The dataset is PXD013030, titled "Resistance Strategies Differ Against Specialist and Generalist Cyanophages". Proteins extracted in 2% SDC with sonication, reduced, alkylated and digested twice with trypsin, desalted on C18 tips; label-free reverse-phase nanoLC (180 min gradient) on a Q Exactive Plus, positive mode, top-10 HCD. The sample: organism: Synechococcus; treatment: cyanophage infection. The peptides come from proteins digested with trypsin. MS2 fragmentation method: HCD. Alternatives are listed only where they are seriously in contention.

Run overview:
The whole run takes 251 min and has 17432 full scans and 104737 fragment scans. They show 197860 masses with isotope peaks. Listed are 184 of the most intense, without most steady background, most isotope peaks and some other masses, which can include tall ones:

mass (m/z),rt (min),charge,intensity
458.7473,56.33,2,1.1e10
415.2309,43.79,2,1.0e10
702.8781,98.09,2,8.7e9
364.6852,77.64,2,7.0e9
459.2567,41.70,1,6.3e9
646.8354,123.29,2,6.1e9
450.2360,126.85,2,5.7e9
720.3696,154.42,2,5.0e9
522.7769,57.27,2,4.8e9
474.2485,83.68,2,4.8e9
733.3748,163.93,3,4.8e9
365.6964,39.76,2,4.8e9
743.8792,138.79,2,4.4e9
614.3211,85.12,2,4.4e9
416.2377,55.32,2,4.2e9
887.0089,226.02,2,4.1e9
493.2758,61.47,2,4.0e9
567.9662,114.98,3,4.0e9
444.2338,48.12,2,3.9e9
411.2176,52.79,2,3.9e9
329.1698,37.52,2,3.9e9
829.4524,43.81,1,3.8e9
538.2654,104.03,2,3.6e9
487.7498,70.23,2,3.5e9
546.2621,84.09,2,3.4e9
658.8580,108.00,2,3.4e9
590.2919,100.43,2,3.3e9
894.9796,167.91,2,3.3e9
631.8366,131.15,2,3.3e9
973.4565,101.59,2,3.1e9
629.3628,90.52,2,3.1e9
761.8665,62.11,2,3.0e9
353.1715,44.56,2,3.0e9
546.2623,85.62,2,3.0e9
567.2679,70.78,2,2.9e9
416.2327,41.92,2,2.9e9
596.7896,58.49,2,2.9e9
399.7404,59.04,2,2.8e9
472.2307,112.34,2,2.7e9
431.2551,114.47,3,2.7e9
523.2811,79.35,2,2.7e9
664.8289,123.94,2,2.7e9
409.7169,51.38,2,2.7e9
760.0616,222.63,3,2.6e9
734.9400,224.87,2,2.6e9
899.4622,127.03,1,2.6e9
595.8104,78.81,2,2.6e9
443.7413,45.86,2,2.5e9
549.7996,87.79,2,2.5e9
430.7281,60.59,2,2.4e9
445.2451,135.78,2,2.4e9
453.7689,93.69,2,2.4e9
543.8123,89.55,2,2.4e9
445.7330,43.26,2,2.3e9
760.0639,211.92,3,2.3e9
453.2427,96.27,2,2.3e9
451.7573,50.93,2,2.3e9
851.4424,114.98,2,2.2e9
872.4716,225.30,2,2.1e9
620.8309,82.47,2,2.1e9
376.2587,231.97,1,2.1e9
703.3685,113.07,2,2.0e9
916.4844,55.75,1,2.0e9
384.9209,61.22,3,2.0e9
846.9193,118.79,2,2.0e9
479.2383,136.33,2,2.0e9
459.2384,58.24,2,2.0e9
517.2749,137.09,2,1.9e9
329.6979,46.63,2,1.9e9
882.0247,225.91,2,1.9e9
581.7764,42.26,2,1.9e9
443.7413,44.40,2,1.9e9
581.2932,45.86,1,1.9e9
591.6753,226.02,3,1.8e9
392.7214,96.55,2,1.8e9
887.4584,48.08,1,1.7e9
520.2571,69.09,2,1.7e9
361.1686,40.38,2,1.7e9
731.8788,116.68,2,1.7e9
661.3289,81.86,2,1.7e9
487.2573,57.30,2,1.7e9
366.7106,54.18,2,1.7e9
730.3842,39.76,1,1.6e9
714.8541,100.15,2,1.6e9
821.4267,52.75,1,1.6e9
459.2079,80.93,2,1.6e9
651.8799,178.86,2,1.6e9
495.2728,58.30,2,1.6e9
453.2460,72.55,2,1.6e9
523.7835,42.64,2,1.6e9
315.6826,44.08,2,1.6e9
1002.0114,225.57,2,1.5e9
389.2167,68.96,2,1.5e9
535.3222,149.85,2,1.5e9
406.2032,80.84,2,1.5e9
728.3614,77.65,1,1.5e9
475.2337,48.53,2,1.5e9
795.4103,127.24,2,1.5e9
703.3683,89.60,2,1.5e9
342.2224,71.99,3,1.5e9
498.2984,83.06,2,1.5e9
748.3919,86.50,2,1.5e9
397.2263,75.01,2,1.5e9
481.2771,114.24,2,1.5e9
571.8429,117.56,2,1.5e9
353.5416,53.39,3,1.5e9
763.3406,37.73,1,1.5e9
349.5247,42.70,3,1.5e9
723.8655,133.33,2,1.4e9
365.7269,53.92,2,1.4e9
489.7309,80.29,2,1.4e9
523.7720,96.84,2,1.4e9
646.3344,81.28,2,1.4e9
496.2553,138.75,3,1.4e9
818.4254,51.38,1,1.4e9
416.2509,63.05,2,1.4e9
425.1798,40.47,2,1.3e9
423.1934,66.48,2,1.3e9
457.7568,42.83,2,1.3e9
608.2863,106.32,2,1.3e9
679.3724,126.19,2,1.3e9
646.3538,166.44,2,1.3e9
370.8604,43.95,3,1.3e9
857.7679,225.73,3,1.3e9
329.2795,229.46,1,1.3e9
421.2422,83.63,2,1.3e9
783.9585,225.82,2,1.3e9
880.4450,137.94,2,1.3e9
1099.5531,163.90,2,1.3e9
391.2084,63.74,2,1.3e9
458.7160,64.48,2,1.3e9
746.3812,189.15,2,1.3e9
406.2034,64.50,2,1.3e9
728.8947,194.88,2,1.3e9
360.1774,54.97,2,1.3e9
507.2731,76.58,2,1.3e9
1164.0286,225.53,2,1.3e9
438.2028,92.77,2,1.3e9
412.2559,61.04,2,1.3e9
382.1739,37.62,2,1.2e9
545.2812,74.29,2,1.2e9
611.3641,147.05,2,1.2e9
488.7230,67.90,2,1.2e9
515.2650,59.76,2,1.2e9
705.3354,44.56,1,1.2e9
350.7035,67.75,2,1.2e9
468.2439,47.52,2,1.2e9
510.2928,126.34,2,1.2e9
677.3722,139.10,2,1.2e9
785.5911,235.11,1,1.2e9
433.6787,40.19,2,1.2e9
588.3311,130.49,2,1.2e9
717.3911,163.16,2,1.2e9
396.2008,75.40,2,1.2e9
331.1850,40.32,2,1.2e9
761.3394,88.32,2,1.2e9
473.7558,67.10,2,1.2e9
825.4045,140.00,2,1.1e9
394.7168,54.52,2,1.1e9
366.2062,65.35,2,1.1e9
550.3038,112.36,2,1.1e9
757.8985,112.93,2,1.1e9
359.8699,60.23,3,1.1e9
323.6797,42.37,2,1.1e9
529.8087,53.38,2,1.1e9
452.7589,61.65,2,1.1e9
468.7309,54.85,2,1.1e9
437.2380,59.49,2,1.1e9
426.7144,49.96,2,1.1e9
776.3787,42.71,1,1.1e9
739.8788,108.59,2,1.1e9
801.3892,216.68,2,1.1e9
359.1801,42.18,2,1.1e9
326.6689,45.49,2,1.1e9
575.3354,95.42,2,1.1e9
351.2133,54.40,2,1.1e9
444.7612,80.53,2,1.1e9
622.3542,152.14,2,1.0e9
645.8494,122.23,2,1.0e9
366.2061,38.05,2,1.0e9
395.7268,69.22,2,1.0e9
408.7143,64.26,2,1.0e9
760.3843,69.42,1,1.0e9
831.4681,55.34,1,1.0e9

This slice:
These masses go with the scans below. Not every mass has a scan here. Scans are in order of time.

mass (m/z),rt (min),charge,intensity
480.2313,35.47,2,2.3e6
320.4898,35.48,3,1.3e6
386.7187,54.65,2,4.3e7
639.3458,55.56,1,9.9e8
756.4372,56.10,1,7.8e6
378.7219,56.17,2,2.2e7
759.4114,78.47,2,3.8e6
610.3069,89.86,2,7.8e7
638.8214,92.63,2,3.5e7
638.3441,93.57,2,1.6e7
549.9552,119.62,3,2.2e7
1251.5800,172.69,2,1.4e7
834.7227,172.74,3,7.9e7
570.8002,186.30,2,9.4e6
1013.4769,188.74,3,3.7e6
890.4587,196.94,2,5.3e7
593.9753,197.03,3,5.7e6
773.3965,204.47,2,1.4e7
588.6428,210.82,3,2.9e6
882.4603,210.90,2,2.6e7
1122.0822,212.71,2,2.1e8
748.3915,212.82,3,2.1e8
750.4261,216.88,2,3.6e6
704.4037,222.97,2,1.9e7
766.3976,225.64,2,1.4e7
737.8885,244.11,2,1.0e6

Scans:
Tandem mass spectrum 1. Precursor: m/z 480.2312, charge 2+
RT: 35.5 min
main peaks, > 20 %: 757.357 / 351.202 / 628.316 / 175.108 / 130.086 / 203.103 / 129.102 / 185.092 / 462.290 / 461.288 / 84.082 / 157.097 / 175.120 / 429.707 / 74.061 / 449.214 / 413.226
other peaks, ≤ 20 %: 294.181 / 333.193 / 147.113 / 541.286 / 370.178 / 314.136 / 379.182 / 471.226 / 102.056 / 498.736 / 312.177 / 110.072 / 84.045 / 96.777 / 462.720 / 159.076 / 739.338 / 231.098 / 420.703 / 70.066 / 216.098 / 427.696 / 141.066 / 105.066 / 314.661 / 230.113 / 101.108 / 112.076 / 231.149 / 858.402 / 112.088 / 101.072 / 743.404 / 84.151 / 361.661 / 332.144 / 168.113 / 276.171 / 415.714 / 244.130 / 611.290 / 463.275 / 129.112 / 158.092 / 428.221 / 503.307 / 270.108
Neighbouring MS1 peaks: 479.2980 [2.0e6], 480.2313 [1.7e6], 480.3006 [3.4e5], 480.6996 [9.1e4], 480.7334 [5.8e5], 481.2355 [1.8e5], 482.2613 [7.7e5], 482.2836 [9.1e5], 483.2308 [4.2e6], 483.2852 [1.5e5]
Peptide call: TTESQTHR (99%)
Peak labels: 74.061 a1; 84.045 imm. E-18; 101.072 imm. Q; 102.056 imm. E; 110.072 imm. H; 112.088 imm. R-17; 129.112 imm. R; 158.092 y1-17; 175.108 a2; 175.120 y1; 185.092 b2-18; 203.103 b2; 216.098 internal SQ; 230.113 internal QT; 231.098 internal TE; 312.177 y2; 314.136 b3-18; 314.661 y5^2; 332.144 b3; 370.178 y6-18^2; 379.182 y6^2; 413.226 y3; 420.703 y7-18^2; 429.707 y7^2; 471.226 precursor-18^2; 541.286 y4; 611.290 y5-17; 628.316 y5; 757.357 y6; 858.402 y7

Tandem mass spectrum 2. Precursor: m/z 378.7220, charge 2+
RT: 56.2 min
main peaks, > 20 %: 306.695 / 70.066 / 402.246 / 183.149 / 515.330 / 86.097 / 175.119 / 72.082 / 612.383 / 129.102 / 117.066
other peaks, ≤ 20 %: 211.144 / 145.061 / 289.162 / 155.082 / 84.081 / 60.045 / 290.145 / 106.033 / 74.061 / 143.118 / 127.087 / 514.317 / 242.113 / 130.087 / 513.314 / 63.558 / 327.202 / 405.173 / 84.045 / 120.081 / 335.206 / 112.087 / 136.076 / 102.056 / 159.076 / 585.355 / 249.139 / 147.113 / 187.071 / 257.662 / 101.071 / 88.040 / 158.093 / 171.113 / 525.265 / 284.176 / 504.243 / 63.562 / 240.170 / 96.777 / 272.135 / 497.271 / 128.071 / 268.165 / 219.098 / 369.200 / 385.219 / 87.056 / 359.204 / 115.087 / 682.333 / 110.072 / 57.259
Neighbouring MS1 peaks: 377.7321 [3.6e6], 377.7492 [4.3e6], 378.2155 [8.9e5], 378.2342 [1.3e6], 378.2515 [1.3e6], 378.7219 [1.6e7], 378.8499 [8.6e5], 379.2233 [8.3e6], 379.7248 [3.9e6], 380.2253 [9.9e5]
Peptide call: SGPILNR (99%)
Peak labels: 60.045 a1; 70.066 imm. P; 86.097 imm. L/I; 87.056 imm. N; 112.087 imm. R-17; 117.066 a2; 127.087 internal GP-28; 145.061 b2; 155.082 internal GP; 158.093 y1-17; 175.119 y1; 183.149 internal PI-28; 211.144 internal PI; 242.113 b3; 268.165 internal GPI; 272.135 y2-17; 289.162 y2; 306.695 y5^2; 335.206 y6^2; 385.219 y3-17; 402.246 y3; 515.330 y4; 612.383 y5

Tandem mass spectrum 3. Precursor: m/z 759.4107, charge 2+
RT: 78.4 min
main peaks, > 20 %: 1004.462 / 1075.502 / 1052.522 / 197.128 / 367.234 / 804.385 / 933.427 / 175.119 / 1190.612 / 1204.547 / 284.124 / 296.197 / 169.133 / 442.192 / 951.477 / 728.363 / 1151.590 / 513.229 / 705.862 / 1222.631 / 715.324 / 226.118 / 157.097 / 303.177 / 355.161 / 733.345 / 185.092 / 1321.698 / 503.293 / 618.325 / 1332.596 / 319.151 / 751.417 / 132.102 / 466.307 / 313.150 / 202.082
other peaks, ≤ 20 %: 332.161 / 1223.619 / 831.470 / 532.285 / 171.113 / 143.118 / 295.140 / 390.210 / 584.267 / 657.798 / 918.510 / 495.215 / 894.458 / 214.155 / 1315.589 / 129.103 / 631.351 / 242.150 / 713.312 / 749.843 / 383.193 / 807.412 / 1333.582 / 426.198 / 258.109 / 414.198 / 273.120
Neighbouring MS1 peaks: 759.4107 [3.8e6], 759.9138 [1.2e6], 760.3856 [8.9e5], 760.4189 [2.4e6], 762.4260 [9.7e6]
Peptide call: PVVAVTGSSGAGTSTVK (90%)
Peak labels: 129.103 y1-18; 169.133 a2; 197.128 b2; 273.120 internal SGAG; 296.197 b3; 367.234 b4; 466.307 b5; 807.412 y9; 894.458 y10; 951.477 y11; 1052.522 y12; 1151.590 y13; 1222.631 y14; 1223.619 y14 isotope; 1321.698 y15

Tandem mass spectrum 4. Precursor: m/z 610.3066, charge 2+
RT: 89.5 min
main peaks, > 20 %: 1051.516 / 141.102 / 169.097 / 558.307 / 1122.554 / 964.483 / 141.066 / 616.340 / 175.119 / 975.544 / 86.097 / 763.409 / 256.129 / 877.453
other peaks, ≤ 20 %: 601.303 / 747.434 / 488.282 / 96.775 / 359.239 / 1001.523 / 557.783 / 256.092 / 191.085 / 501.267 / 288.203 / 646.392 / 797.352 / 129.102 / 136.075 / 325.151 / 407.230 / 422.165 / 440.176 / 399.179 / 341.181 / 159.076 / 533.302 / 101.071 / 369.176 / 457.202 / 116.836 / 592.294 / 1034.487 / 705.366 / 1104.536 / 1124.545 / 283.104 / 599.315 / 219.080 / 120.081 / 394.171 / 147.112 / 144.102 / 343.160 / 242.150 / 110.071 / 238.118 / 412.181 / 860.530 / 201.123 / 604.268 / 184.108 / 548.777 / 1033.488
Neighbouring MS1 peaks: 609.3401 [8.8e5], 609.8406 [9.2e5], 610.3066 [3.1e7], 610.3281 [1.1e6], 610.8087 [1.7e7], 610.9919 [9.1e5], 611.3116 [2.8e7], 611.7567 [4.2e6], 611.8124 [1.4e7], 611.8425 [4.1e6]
Peptide call: PASSNFQEAIR (99%)
Peak labels: 86.097 imm. L/I; 101.071 imm. Q; 120.081 imm. F; 141.066 internal AS-18; 141.102 a2; 159.076 internal AS; 169.097 b2; 175.119 y1; 238.118 b3-18; 256.129 b3; 288.203 y2; 325.151 b4-18; 343.160 b4; 359.239 y3; 440.176 b5-17; 457.202 b5; 488.282 y4; 599.315 y5-17; 601.303 precursor-18^2; 604.268 b6; 616.340 y5; 763.409 y6; 877.453 y7; 964.483 y8; 1034.487 y9-17; 1051.516 y9; 1104.536 y10-18; 1122.554 y10

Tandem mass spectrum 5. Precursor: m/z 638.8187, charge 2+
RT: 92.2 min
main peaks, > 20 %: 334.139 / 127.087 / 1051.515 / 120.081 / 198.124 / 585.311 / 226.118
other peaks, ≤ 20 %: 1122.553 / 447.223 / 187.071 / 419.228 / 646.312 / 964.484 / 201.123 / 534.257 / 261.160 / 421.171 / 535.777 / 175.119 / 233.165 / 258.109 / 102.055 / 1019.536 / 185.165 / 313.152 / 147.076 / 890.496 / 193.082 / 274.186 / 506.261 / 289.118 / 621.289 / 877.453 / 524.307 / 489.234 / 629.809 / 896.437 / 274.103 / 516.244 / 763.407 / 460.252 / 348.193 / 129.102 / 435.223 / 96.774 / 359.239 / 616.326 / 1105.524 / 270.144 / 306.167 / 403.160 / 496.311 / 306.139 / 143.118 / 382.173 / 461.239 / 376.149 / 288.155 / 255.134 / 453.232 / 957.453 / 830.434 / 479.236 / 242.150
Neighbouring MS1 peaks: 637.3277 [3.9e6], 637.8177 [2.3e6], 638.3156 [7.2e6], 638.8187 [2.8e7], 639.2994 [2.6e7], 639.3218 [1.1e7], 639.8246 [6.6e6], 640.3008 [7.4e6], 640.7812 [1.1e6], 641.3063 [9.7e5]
Against scan 4, this peptide measures about 57.02 Da heavier. Shared peaks include that scan's y1, y3, y6, y7, y8, y9 and y10. Moved by the same mass: that scan's b2 to 226.118, b3 to 313.152.
Peptide call: [+57.0215]-PASSNFQEAIR (80%)
Peak labels: 102.055 imm. E; 120.081 imm. F; 127.087 a1; 175.119 y1; 198.124 a2; 226.118 b2; 258.109 internal QE; 289.118 internal SSN; 313.152 b3; 359.239 y3; 382.173 b4-18; 629.809 precursor-18^2; 763.407 y6; 877.453 y7; 964.484 y8; 1051.515 y9; 1105.524 y10-17; 1122.553 y10

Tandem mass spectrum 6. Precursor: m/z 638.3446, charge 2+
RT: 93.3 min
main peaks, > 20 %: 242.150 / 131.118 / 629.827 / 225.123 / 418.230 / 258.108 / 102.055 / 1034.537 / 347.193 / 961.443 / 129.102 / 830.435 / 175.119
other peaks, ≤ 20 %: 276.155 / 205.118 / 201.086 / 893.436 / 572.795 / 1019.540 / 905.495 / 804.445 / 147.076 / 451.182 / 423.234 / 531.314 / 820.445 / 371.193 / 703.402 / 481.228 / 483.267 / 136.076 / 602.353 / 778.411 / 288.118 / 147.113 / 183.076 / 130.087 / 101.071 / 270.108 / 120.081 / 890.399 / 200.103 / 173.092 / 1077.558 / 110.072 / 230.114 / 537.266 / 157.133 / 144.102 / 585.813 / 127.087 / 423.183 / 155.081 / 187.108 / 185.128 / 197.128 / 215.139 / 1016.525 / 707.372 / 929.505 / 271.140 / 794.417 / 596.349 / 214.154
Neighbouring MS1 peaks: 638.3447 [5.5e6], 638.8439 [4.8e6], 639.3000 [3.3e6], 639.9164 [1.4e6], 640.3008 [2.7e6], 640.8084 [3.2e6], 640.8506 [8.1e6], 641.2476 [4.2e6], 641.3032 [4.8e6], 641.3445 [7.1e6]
Peptide call: AIGETLSSELQK (85%)
Peak labels: 101.071 imm. Q; 102.055 imm. E; 129.102 y1-18; 130.087 y1-17; 147.113 y1; 157.133 a2; 185.128 b2; 214.154 a3; 242.150 b3; 270.108 internal GET-18; 288.118 internal GET; 371.193 b4; 629.827 precursor-17^2; 804.445 y7; 905.495 y8; 1016.525 y9-18; 1034.537 y9

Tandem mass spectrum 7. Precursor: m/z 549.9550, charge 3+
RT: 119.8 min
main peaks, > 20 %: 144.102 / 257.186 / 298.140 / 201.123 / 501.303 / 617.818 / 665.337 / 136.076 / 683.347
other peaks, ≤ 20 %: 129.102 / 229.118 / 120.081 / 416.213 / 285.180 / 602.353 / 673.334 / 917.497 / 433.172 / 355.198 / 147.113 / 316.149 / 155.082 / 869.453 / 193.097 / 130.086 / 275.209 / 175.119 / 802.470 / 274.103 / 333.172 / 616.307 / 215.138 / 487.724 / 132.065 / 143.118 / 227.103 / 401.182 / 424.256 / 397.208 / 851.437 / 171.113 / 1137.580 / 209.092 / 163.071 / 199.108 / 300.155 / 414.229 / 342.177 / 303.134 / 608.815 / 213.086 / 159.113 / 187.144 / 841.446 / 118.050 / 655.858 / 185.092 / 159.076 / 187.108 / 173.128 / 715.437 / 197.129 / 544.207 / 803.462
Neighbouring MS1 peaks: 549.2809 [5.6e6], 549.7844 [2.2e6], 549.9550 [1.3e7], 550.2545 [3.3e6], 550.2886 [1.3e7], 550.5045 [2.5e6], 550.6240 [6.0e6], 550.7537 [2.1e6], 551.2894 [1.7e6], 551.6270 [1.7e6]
Peptide call: unassigned

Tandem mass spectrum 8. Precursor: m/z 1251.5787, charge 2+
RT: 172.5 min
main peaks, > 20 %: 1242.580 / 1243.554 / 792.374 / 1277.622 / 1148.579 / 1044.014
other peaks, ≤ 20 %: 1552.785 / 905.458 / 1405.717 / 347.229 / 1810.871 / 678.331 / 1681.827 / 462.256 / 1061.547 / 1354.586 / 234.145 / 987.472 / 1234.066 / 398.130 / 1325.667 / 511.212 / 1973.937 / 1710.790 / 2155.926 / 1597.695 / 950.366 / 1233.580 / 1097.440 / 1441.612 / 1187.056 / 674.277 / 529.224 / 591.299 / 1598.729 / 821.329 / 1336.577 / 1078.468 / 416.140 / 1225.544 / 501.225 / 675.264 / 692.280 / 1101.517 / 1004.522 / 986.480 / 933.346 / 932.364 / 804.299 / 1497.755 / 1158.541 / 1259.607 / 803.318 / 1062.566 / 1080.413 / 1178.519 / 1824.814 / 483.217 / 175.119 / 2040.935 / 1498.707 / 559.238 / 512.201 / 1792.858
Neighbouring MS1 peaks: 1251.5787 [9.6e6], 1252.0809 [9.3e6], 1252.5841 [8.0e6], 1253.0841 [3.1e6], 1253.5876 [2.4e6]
Peptide call: unknown

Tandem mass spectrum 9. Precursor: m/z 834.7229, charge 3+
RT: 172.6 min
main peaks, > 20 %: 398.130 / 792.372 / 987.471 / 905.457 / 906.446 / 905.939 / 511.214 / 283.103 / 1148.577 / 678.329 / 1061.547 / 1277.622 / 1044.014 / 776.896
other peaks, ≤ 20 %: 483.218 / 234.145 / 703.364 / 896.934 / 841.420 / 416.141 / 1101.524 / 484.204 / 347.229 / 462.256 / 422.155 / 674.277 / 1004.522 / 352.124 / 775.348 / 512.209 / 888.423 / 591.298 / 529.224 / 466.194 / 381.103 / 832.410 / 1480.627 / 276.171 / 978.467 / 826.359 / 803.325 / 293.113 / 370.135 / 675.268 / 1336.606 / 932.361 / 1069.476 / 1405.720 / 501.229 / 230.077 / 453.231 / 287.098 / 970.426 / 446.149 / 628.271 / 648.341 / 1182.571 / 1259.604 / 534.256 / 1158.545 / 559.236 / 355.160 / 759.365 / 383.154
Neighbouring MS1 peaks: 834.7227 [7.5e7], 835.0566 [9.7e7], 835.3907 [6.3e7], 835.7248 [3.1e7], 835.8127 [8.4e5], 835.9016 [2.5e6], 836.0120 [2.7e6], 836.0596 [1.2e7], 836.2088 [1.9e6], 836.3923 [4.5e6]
Peptide call: none found

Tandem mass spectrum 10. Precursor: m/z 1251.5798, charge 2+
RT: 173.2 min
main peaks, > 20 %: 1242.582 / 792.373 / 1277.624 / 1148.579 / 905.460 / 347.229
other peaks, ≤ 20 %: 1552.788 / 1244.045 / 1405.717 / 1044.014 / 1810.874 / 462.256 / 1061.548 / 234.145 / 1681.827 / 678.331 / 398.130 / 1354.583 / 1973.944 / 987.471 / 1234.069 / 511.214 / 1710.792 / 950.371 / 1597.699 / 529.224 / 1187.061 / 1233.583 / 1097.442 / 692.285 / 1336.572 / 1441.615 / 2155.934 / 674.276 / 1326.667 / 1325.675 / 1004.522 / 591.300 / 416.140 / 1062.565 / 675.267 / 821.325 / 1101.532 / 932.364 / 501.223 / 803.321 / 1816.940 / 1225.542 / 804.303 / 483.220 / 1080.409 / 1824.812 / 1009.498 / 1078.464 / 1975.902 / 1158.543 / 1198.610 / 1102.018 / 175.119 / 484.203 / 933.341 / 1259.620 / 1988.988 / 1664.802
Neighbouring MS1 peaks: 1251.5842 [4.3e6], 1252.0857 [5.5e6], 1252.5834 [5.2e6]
Peptide call: no reliable match

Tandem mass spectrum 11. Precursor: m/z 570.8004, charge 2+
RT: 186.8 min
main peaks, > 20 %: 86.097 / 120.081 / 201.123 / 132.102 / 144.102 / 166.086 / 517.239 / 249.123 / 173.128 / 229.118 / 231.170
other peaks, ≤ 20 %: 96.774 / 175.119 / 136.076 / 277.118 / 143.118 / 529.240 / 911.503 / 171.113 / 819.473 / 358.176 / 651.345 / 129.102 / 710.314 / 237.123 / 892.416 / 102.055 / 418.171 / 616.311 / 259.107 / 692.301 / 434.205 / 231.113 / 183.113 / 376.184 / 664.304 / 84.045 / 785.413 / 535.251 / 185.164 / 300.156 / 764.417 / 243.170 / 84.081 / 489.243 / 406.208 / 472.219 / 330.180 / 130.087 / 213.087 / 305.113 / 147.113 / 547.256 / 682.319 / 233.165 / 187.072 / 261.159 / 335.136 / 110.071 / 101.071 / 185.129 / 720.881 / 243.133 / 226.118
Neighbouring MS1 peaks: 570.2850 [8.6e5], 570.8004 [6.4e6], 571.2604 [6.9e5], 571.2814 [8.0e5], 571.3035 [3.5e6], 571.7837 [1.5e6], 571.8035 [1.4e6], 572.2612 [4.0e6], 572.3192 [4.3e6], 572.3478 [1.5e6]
Peptide call: EFVGGGYVTVL (99%)
Peak labels: 84.045 imm. E-18; 86.097 imm. L/I; 102.055 a1; 120.081 imm. F; 132.102 y1; 136.076 imm. Y; 173.128 internal VT-28; 183.113 internal VT-18; 201.123 internal VT; 231.170 y2; 249.123 a2; 259.107 b2-18; 277.118 b2; 335.136 internal GGGY; 358.176 b3-18; 376.184 b3; 472.219 b5-18; 529.240 b6-18; 547.256 b6; 682.319 a7; 692.301 b7-18; 710.314 b7; 892.416 b9-18

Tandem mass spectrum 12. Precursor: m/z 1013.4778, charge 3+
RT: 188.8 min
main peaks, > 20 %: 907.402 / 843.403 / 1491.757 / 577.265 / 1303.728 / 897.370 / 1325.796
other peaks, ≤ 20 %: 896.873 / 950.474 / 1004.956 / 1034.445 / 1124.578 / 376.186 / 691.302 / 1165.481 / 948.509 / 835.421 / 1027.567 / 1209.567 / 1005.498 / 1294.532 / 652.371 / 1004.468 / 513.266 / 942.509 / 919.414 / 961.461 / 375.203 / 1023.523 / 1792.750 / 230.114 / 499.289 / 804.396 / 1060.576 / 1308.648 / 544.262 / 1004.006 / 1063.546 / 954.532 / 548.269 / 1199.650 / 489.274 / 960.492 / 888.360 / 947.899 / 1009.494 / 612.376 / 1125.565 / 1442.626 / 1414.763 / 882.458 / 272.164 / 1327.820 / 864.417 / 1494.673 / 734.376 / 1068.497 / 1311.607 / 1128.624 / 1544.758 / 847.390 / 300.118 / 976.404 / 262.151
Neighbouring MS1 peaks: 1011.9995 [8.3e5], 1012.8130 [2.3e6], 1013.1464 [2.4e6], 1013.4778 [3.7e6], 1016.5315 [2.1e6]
Peptide call: GLTQVLSTATLGTPSDAQEMDDLNP[+15.9949]STEK at M+3 (80%)
Peak labels: 272.164 b3; 300.118 internal PSD; 499.289 b5; 577.265 y5; 612.376 b6; 691.302 y6; 804.396 y7; 888.360 y16-17^2; 896.873 y16^2; 897.370 y16^2 isotope; 919.414 y8; 954.532 b10-18; 1034.445 y9; 1124.578 b12-18; 1125.565 b12-17; 1165.481 y10; 1294.532 y11; 1792.750 y16

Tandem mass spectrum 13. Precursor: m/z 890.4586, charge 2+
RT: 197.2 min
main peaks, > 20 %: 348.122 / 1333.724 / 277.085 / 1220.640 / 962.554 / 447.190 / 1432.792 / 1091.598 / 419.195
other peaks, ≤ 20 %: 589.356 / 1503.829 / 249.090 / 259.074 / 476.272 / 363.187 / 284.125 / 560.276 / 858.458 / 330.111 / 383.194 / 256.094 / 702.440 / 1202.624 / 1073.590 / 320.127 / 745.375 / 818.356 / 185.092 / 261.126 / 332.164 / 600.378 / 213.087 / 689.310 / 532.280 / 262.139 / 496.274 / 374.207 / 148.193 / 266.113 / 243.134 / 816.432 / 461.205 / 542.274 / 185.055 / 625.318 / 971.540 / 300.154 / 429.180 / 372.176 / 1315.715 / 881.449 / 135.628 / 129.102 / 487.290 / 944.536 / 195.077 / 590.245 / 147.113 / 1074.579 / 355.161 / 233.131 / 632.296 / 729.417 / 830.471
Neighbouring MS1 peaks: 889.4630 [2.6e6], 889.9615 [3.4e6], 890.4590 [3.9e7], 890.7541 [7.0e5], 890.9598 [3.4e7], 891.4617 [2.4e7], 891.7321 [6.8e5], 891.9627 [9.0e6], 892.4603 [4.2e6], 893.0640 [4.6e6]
Peptide call: M[+15.9949]EAVLEEPYILLTDK (99%)
Peak labels: 129.102 y1-18; 147.113 y1; 213.087 b2-64; 233.131 internal PY-28; 243.134 internal LE; 249.090 a2; 259.074 b2-18; 261.126 internal PY; 262.139 y2; 277.085 b2; 284.125 b3-64; 300.154 internal EAV; 320.127 a3; 330.111 b3-18; 348.122 b3; 363.187 y3; 372.176 internal LEE; 374.207 internal PYI; 383.194 b4-64; 419.195 a4; 429.180 b4-18; 447.190 b4; 476.272 y4; 487.290 internal PYIL; 496.274 b5-64; 532.280 a5; 560.276 b5; 589.356 y5; 600.378 internal PYILL; 625.318 b6-64; 689.310 b6; 702.440 y6; 818.356 b7; 858.458 precursor-64^2; 881.449 precursor-18^2; 944.536 y8-18; 962.554 y8; 1073.590 y9-18; 1074.579 y9-17; 1091.598 y9; 1202.624 y10-18; 1220.640 y10; 1315.715 y11-18; 1333.724 y11; 1432.792 y12; 1503.829 y13

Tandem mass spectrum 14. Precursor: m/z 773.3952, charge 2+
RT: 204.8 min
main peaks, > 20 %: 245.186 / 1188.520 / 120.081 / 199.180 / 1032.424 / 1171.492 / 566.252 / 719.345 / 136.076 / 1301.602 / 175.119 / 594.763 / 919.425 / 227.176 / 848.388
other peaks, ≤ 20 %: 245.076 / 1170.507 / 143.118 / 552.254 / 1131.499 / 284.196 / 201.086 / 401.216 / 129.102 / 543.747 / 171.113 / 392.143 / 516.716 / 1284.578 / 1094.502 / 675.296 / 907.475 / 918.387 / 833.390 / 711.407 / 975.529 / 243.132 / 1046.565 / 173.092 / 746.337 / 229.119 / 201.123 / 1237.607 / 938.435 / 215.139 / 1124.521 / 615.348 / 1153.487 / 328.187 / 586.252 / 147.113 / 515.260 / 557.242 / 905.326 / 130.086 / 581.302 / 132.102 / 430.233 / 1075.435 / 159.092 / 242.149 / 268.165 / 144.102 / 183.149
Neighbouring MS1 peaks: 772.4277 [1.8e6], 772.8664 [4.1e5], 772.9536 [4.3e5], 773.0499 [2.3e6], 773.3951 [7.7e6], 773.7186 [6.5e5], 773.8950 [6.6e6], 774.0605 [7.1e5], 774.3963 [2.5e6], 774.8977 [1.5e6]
Peptide call: LLDEGM[+15.9949]AGDNVGLLL (99%)
Peak labels: 132.102 y1; 199.180 a2; 227.176 b2; 245.186 y2; 284.196 internal GLL; 675.296 b6; 746.337 b7; 918.387 b9; 1032.424 b10; 1124.521 b12-64; 1131.499 b11; 1170.507 b12-18; 1171.492 b12-17; 1188.520 b12; 1237.607 b13-64; 1284.578 b13-17; 1301.602 b13

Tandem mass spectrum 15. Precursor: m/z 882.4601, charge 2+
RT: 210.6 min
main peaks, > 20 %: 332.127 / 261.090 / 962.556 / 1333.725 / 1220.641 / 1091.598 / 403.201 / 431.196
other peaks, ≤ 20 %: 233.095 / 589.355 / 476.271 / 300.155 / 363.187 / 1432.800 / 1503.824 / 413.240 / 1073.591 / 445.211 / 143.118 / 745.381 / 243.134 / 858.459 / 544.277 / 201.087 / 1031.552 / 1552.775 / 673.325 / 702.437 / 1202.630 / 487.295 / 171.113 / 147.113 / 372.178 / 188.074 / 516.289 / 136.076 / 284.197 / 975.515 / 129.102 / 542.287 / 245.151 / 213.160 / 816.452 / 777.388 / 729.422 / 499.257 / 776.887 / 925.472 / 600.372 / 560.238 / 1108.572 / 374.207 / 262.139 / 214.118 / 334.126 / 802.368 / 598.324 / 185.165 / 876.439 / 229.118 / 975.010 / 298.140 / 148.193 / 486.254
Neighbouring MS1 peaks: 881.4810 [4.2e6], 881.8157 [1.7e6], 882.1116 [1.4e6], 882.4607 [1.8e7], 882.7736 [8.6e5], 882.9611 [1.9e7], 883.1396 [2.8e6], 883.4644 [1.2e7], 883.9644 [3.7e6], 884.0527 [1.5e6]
Against scan 13, this peptide measures about 16.00 Da lighter. The peaks in common include scan 13's y5, y6, y8, y9, y10, y11, y12 and y13. Shifted by that mass: scan 13's b2 to 261.090, b3 to 332.127, b4 to 431.196, b5 to 544.277, b6 to 673.325.
Peptide call: MEAVLEEPYILLTDK (99%)
Peak labels: 129.102 y1-18; 136.076 imm. Y; 143.118 internal AV-28; 147.113 y1; 171.113 internal AV; 185.165 internal VL-28; 201.087 internal EA; 213.160 internal VL; 233.095 a2; 243.134 internal LE; 261.090 b2; 262.139 y2; 284.197 internal AVL; 300.155 internal EAV; 332.127 b3; 363.187 y3; 372.178 internal LEE; 374.207 internal PYI; 403.201 a4; 413.240 internal EAVL; 431.196 b4; 476.271 y4; 487.295 internal PYIL; 516.289 a5; 544.277 b5; 589.355 y5; 600.372 internal PYILL; 673.325 b6; 702.437 y6; 802.368 b7; 962.556 y8; 1073.591 y9-18; 1091.598 y9; 1202.630 y10-18; 1220.641 y10; 1333.725 y11; 1432.800 y12; 1503.824 y13

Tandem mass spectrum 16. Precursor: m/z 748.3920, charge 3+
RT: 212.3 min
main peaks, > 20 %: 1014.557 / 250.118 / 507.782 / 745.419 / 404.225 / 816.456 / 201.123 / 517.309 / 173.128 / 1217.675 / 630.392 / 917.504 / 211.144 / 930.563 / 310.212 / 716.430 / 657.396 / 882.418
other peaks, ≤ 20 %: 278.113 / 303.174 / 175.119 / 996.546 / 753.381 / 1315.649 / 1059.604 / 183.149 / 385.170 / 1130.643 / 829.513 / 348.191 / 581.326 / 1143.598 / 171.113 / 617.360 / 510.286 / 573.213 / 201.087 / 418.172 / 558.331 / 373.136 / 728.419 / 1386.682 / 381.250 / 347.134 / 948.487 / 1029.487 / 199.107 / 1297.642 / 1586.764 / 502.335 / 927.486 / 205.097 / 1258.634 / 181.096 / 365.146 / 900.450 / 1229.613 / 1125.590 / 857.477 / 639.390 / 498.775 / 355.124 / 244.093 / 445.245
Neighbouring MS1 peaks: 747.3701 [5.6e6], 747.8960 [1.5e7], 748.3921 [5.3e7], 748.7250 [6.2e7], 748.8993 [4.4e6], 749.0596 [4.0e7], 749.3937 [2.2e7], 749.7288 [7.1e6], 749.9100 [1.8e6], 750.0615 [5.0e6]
Peptide call: ALFPIVDAASDEPTADLLTQR (99%)
Peak labels: 171.113 internal PT-28; 175.119 y1; 181.096 internal PT-18; 183.149 internal PI-28; 199.107 internal PT; 211.144 internal PI; 303.174 y2; 310.212 internal PIV; 385.170 internal PTAD; 404.225 y3; 498.775 y9-18^2; 507.782 y9^2; 517.309 y4; 630.392 y5; 745.419 y6; 816.456 y7; 917.504 y8; 996.546 y9-18; 1014.557 y9; 1125.590 y10-18; 1143.598 y10; 1229.613 b12; 1258.634 y11

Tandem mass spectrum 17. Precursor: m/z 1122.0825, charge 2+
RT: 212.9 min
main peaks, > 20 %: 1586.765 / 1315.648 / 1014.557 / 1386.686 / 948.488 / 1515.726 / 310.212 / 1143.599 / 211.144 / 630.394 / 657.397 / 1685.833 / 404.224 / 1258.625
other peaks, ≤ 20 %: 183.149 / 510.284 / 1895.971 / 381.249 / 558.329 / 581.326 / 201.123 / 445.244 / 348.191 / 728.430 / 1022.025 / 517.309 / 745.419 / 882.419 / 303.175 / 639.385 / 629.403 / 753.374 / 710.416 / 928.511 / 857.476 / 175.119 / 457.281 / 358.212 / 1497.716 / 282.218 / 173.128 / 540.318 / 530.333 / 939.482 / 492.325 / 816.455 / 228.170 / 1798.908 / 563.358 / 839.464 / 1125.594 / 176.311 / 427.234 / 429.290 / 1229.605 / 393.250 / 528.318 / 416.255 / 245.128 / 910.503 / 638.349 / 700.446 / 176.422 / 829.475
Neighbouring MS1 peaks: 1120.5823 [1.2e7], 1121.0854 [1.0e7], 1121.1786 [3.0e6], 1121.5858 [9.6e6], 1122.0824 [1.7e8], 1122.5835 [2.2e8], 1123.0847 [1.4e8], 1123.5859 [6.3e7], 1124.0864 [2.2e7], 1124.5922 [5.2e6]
Same neutral mass as scan 16, at another charge. Recurring here: scan 16's y3, y4, y5, y6, y7, y9, y10 and y11.
Peptide call: ALFPIVDAASDEPTADLLTQR (98%)
Peak labels: 175.119 y1; 303.175 y2; 310.212 internal PIV; 358.212 internal LFP; 404.224 y3; 457.281 internal FPIV; 517.309 y4; 630.394 y5; 745.419 y6; 816.455 y7; 1014.557 y9; 1125.594 y10-18; 1143.599 y10; 1229.605 b12; 1258.625 y11

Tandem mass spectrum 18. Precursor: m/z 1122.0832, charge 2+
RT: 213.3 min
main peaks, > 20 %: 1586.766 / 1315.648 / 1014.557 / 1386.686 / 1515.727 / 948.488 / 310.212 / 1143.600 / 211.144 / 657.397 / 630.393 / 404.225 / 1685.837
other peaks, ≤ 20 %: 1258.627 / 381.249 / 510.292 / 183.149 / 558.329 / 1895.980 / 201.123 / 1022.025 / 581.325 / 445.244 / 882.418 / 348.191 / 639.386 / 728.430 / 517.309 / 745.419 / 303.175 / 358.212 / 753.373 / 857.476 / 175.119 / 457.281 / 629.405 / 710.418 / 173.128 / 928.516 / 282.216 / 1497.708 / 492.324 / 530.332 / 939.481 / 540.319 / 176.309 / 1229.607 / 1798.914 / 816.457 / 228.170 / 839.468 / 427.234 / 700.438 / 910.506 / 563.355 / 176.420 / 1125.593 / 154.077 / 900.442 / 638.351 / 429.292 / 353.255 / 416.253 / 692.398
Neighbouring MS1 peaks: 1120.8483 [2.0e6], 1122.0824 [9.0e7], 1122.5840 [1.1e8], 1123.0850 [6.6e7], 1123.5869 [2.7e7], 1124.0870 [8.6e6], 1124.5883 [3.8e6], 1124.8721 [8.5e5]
The same precursor as scan 17 and at about the same time. Recurring here: that scan's y3, y4, y5, y6, y7, y9, y10 and y11.
Peptide call: ALFPIVDAASDEPTADLLTQR (98%)
Peak labels: 175.119 y1; 303.175 y2; 310.212 internal PIV; 358.212 internal LFP; 404.225 y3; 457.281 internal FPIV; 517.309 y4; 630.393 y5; 745.419 y6; 816.457 y7; 1014.557 y9; 1125.593 y10-18; 1143.600 y10; 1229.607 b12; 1258.627 y11

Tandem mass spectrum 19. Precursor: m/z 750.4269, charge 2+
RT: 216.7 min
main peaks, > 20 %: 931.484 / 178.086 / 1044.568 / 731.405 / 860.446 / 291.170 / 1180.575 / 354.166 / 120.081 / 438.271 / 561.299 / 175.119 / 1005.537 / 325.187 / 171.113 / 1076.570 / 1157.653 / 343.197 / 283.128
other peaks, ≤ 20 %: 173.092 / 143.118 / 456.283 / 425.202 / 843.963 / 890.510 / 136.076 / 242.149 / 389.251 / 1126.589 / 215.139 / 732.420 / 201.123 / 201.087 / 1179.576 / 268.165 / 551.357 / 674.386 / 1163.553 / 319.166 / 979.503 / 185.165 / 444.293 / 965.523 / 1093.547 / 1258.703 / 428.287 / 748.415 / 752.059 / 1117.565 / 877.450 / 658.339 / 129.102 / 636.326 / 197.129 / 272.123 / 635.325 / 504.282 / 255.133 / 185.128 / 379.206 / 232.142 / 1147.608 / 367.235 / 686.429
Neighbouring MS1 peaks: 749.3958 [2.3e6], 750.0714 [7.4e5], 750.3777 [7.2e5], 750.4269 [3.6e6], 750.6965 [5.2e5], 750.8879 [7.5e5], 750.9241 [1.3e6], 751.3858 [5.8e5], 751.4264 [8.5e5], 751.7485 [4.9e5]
Peptide call: GIATLLAEGLGDTIR (99%)
Peak labels: 143.118 a2; 171.113 b2; 173.092 internal AT; 175.119 y1; 185.128 internal IA; 197.129 internal TL-18; 201.087 internal AE; 215.139 internal TL; 242.149 b3; 325.187 b4-18; 343.197 b4; 389.251 y3; 428.287 a5; 438.271 b5-18; 456.283 b5; 504.282 y4; 551.357 b6-18; 561.299 y5; 674.386 y6; 731.405 y7; 732.420 y7 isotope; 860.446 y8; 931.484 y9; 1044.568 y10; 1157.653 y11; 1258.703 y12

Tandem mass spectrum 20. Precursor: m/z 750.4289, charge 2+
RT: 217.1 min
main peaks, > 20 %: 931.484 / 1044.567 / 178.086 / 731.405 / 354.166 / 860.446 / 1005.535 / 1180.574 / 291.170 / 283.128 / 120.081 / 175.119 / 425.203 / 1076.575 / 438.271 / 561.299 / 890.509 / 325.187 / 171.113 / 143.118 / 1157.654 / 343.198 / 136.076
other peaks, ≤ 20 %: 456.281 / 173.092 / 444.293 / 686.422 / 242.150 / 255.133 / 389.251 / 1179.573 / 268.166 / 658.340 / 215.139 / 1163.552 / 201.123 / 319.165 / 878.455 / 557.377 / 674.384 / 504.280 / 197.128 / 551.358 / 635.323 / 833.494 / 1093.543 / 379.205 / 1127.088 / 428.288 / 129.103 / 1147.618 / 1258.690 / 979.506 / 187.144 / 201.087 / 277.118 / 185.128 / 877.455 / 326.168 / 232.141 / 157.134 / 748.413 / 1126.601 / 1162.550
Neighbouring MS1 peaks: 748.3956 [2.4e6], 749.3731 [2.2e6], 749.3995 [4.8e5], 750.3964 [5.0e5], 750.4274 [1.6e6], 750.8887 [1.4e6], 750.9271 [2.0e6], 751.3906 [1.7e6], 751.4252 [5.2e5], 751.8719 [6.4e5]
Same precursor as scan 19 and at about the same time. Recurring here: scan 19's y5, y6, y7, y8, y9, y10, y11 and y12.
Peptide call: GIATLLAEGLGDTIR (99%)
Peak labels: 143.118 a2; 157.134 internal IA-28; 171.113 b2; 173.092 internal AT; 175.119 y1; 185.128 internal IA; 187.144 internal TL-28; 197.128 internal TL-18; 201.087 internal AE; 215.139 internal TL; 242.150 b3; 325.187 b4-18; 343.198 b4; 389.251 y3; 428.288 a5; 438.271 b5-18; 456.281 b5; 504.280 y4; 551.358 b6-18; 561.299 y5; 674.384 y6; 731.405 y7; 860.446 y8; 931.484 y9; 1044.567 y10; 1157.654 y11; 1258.690 y12

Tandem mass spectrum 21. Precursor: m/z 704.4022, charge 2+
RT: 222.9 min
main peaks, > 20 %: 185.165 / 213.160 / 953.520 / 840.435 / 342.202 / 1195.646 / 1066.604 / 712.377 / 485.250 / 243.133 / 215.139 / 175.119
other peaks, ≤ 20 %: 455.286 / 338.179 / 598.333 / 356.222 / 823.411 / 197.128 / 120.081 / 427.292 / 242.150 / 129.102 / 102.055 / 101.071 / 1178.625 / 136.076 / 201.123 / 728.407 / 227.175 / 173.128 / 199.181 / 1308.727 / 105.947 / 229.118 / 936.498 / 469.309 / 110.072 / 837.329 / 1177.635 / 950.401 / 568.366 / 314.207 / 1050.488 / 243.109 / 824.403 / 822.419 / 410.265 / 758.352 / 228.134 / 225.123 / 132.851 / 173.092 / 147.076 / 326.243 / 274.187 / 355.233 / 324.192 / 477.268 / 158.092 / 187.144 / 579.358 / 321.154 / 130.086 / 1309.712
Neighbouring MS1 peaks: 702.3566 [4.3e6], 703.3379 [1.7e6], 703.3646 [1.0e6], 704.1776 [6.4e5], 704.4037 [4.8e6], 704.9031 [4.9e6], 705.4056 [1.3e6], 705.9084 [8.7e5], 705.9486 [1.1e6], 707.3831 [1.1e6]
Peptide call: VLEILQNIFYR (99%)
Peak labels: 101.071 imm. Q; 102.055 imm. E; 120.081 imm. F; 136.076 imm. Y; 158.092 y1-17; 175.119 y1; 185.165 a2; 199.181 internal IL-28; 213.160 b2; 215.139 internal LE-28; 225.123 internal LE-18; 227.175 internal IL; 228.134 internal NI; 242.150 internal LQ; 243.109 internal QN; 243.133 internal LE; 314.207 a3; 321.154 y2-17; 324.192 b3-18; 338.179 y2; 342.202 b3; 355.233 internal ILQ; 356.222 internal LEI; 427.292 a4; 455.286 b4; 469.309 internal LEIL; 477.268 y7^2; 485.250 y3; 568.366 b5; 598.333 y4; 712.377 y5; 823.411 y6-17; 824.403 y6-17 isotope; 840.435 y6; 936.498 y7-17; 953.520 y7; 1066.604 y8; 1177.635 y9-18; 1178.625 y9-17; 1195.646 y9; 1308.727 y10; 1309.712 y10 isotope

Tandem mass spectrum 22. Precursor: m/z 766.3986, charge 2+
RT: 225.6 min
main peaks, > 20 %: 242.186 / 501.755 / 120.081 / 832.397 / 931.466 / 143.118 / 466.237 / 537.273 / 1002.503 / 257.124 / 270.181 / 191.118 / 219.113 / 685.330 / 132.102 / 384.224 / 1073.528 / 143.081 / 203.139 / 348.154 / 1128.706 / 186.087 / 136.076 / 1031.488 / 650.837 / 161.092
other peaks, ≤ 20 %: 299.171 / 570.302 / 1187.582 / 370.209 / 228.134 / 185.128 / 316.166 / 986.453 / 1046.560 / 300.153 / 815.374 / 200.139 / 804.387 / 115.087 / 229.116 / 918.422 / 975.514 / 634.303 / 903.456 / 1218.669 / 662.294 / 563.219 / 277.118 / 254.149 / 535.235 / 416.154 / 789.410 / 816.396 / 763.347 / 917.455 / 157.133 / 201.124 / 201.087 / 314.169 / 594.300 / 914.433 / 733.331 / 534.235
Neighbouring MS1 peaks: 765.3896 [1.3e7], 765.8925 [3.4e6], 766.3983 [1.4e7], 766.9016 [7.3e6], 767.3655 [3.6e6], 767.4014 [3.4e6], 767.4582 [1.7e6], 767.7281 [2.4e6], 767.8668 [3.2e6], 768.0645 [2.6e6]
Peptide call: [+57.0215]-LVNWDFVAANLAAA (60%)
Peak labels: 120.081 imm. F; 143.081 y2-18; 143.118 a1; 157.133 internal LA-28; 161.092 y2; 185.128 internal LA; 186.087 internal AN; 200.139 internal NL-28; 228.134 internal NL; 242.186 a2; 257.124 internal AAN; 270.181 b2; 299.171 internal ANL; 370.209 internal AANL; 384.224 b3; 416.154 internal NWD; 563.219 internal NWDF; 570.302 b4; 685.330 b5; 815.374 b6-17; 832.397 b6; 914.433 b7-17; 931.466 b7; 1002.503 b8; 1187.582 b10

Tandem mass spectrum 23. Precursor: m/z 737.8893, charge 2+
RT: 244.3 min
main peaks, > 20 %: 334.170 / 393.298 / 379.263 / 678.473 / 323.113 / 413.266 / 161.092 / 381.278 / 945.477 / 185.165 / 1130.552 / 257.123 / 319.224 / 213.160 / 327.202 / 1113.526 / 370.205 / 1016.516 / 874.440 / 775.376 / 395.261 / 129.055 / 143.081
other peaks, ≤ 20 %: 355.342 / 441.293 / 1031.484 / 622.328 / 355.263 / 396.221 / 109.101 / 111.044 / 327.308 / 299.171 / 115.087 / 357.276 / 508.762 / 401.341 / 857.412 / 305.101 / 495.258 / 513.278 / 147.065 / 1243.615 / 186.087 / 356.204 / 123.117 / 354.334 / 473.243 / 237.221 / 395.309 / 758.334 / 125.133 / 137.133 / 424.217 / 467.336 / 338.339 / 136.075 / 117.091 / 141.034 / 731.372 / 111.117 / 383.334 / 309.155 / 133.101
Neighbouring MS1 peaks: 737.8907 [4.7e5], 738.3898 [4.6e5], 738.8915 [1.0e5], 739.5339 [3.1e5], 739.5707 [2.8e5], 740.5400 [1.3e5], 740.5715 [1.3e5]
Peptide call: LVNWDFVAANLAAA (99%)
Peak labels: 143.081 y2-18; 161.092 y2; 185.165 a2; 213.160 b2; 257.123 internal AAN; 299.171 internal ANL; 327.202 b3; 370.205 internal AANL; 513.278 b4; 758.334 b6-17; 775.376 b6; 857.412 b7-17; 874.440 b7; 945.477 b8; 1016.516 b9; 1113.526 b10-17; 1130.552 b10

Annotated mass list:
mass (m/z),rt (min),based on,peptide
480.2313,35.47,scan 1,TTESQTHR
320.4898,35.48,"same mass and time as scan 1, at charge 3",TTESQTHR
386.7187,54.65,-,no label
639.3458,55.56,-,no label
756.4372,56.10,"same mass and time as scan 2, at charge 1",SGPILNR
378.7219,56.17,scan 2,SGPILNR
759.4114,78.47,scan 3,PVVAVTGSSGAGTSTVK
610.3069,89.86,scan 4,PASSNFQEAIR
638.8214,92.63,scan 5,[+57.0215]-PASSNFQEAIR (uncertain)
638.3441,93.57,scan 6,AIGETLSSELQK
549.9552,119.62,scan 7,no label
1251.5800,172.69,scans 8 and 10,no label
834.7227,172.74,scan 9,no label
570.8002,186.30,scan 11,EFVGGGYVTVL
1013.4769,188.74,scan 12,GLTQVLSTATLGTPSDAQEMDDLNP[+15.9949]STEK at M+3 (uncertain)
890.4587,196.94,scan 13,M[+15.9949]EAVLEEPYILLTDK
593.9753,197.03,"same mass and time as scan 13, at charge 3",M[+15.9949]EAVLEEPYILLTDK
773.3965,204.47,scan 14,LLDEGM[+15.9949]AGDNVGLLL
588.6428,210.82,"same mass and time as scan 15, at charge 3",MEAVLEEPYILLTDK
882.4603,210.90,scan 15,MEAVLEEPYILLTDK
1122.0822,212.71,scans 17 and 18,ALFPIVDAASDEPTADLLTQR
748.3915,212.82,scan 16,ALFPIVDAASDEPTADLLTQR
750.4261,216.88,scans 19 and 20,GIATLLAEGLGDTIR
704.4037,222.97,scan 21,VLEILQNIFYR
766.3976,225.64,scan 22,[+57.0215]-LVNWDFVAANLAAA (uncertain)
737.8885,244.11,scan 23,LVNWDFVAANLAAA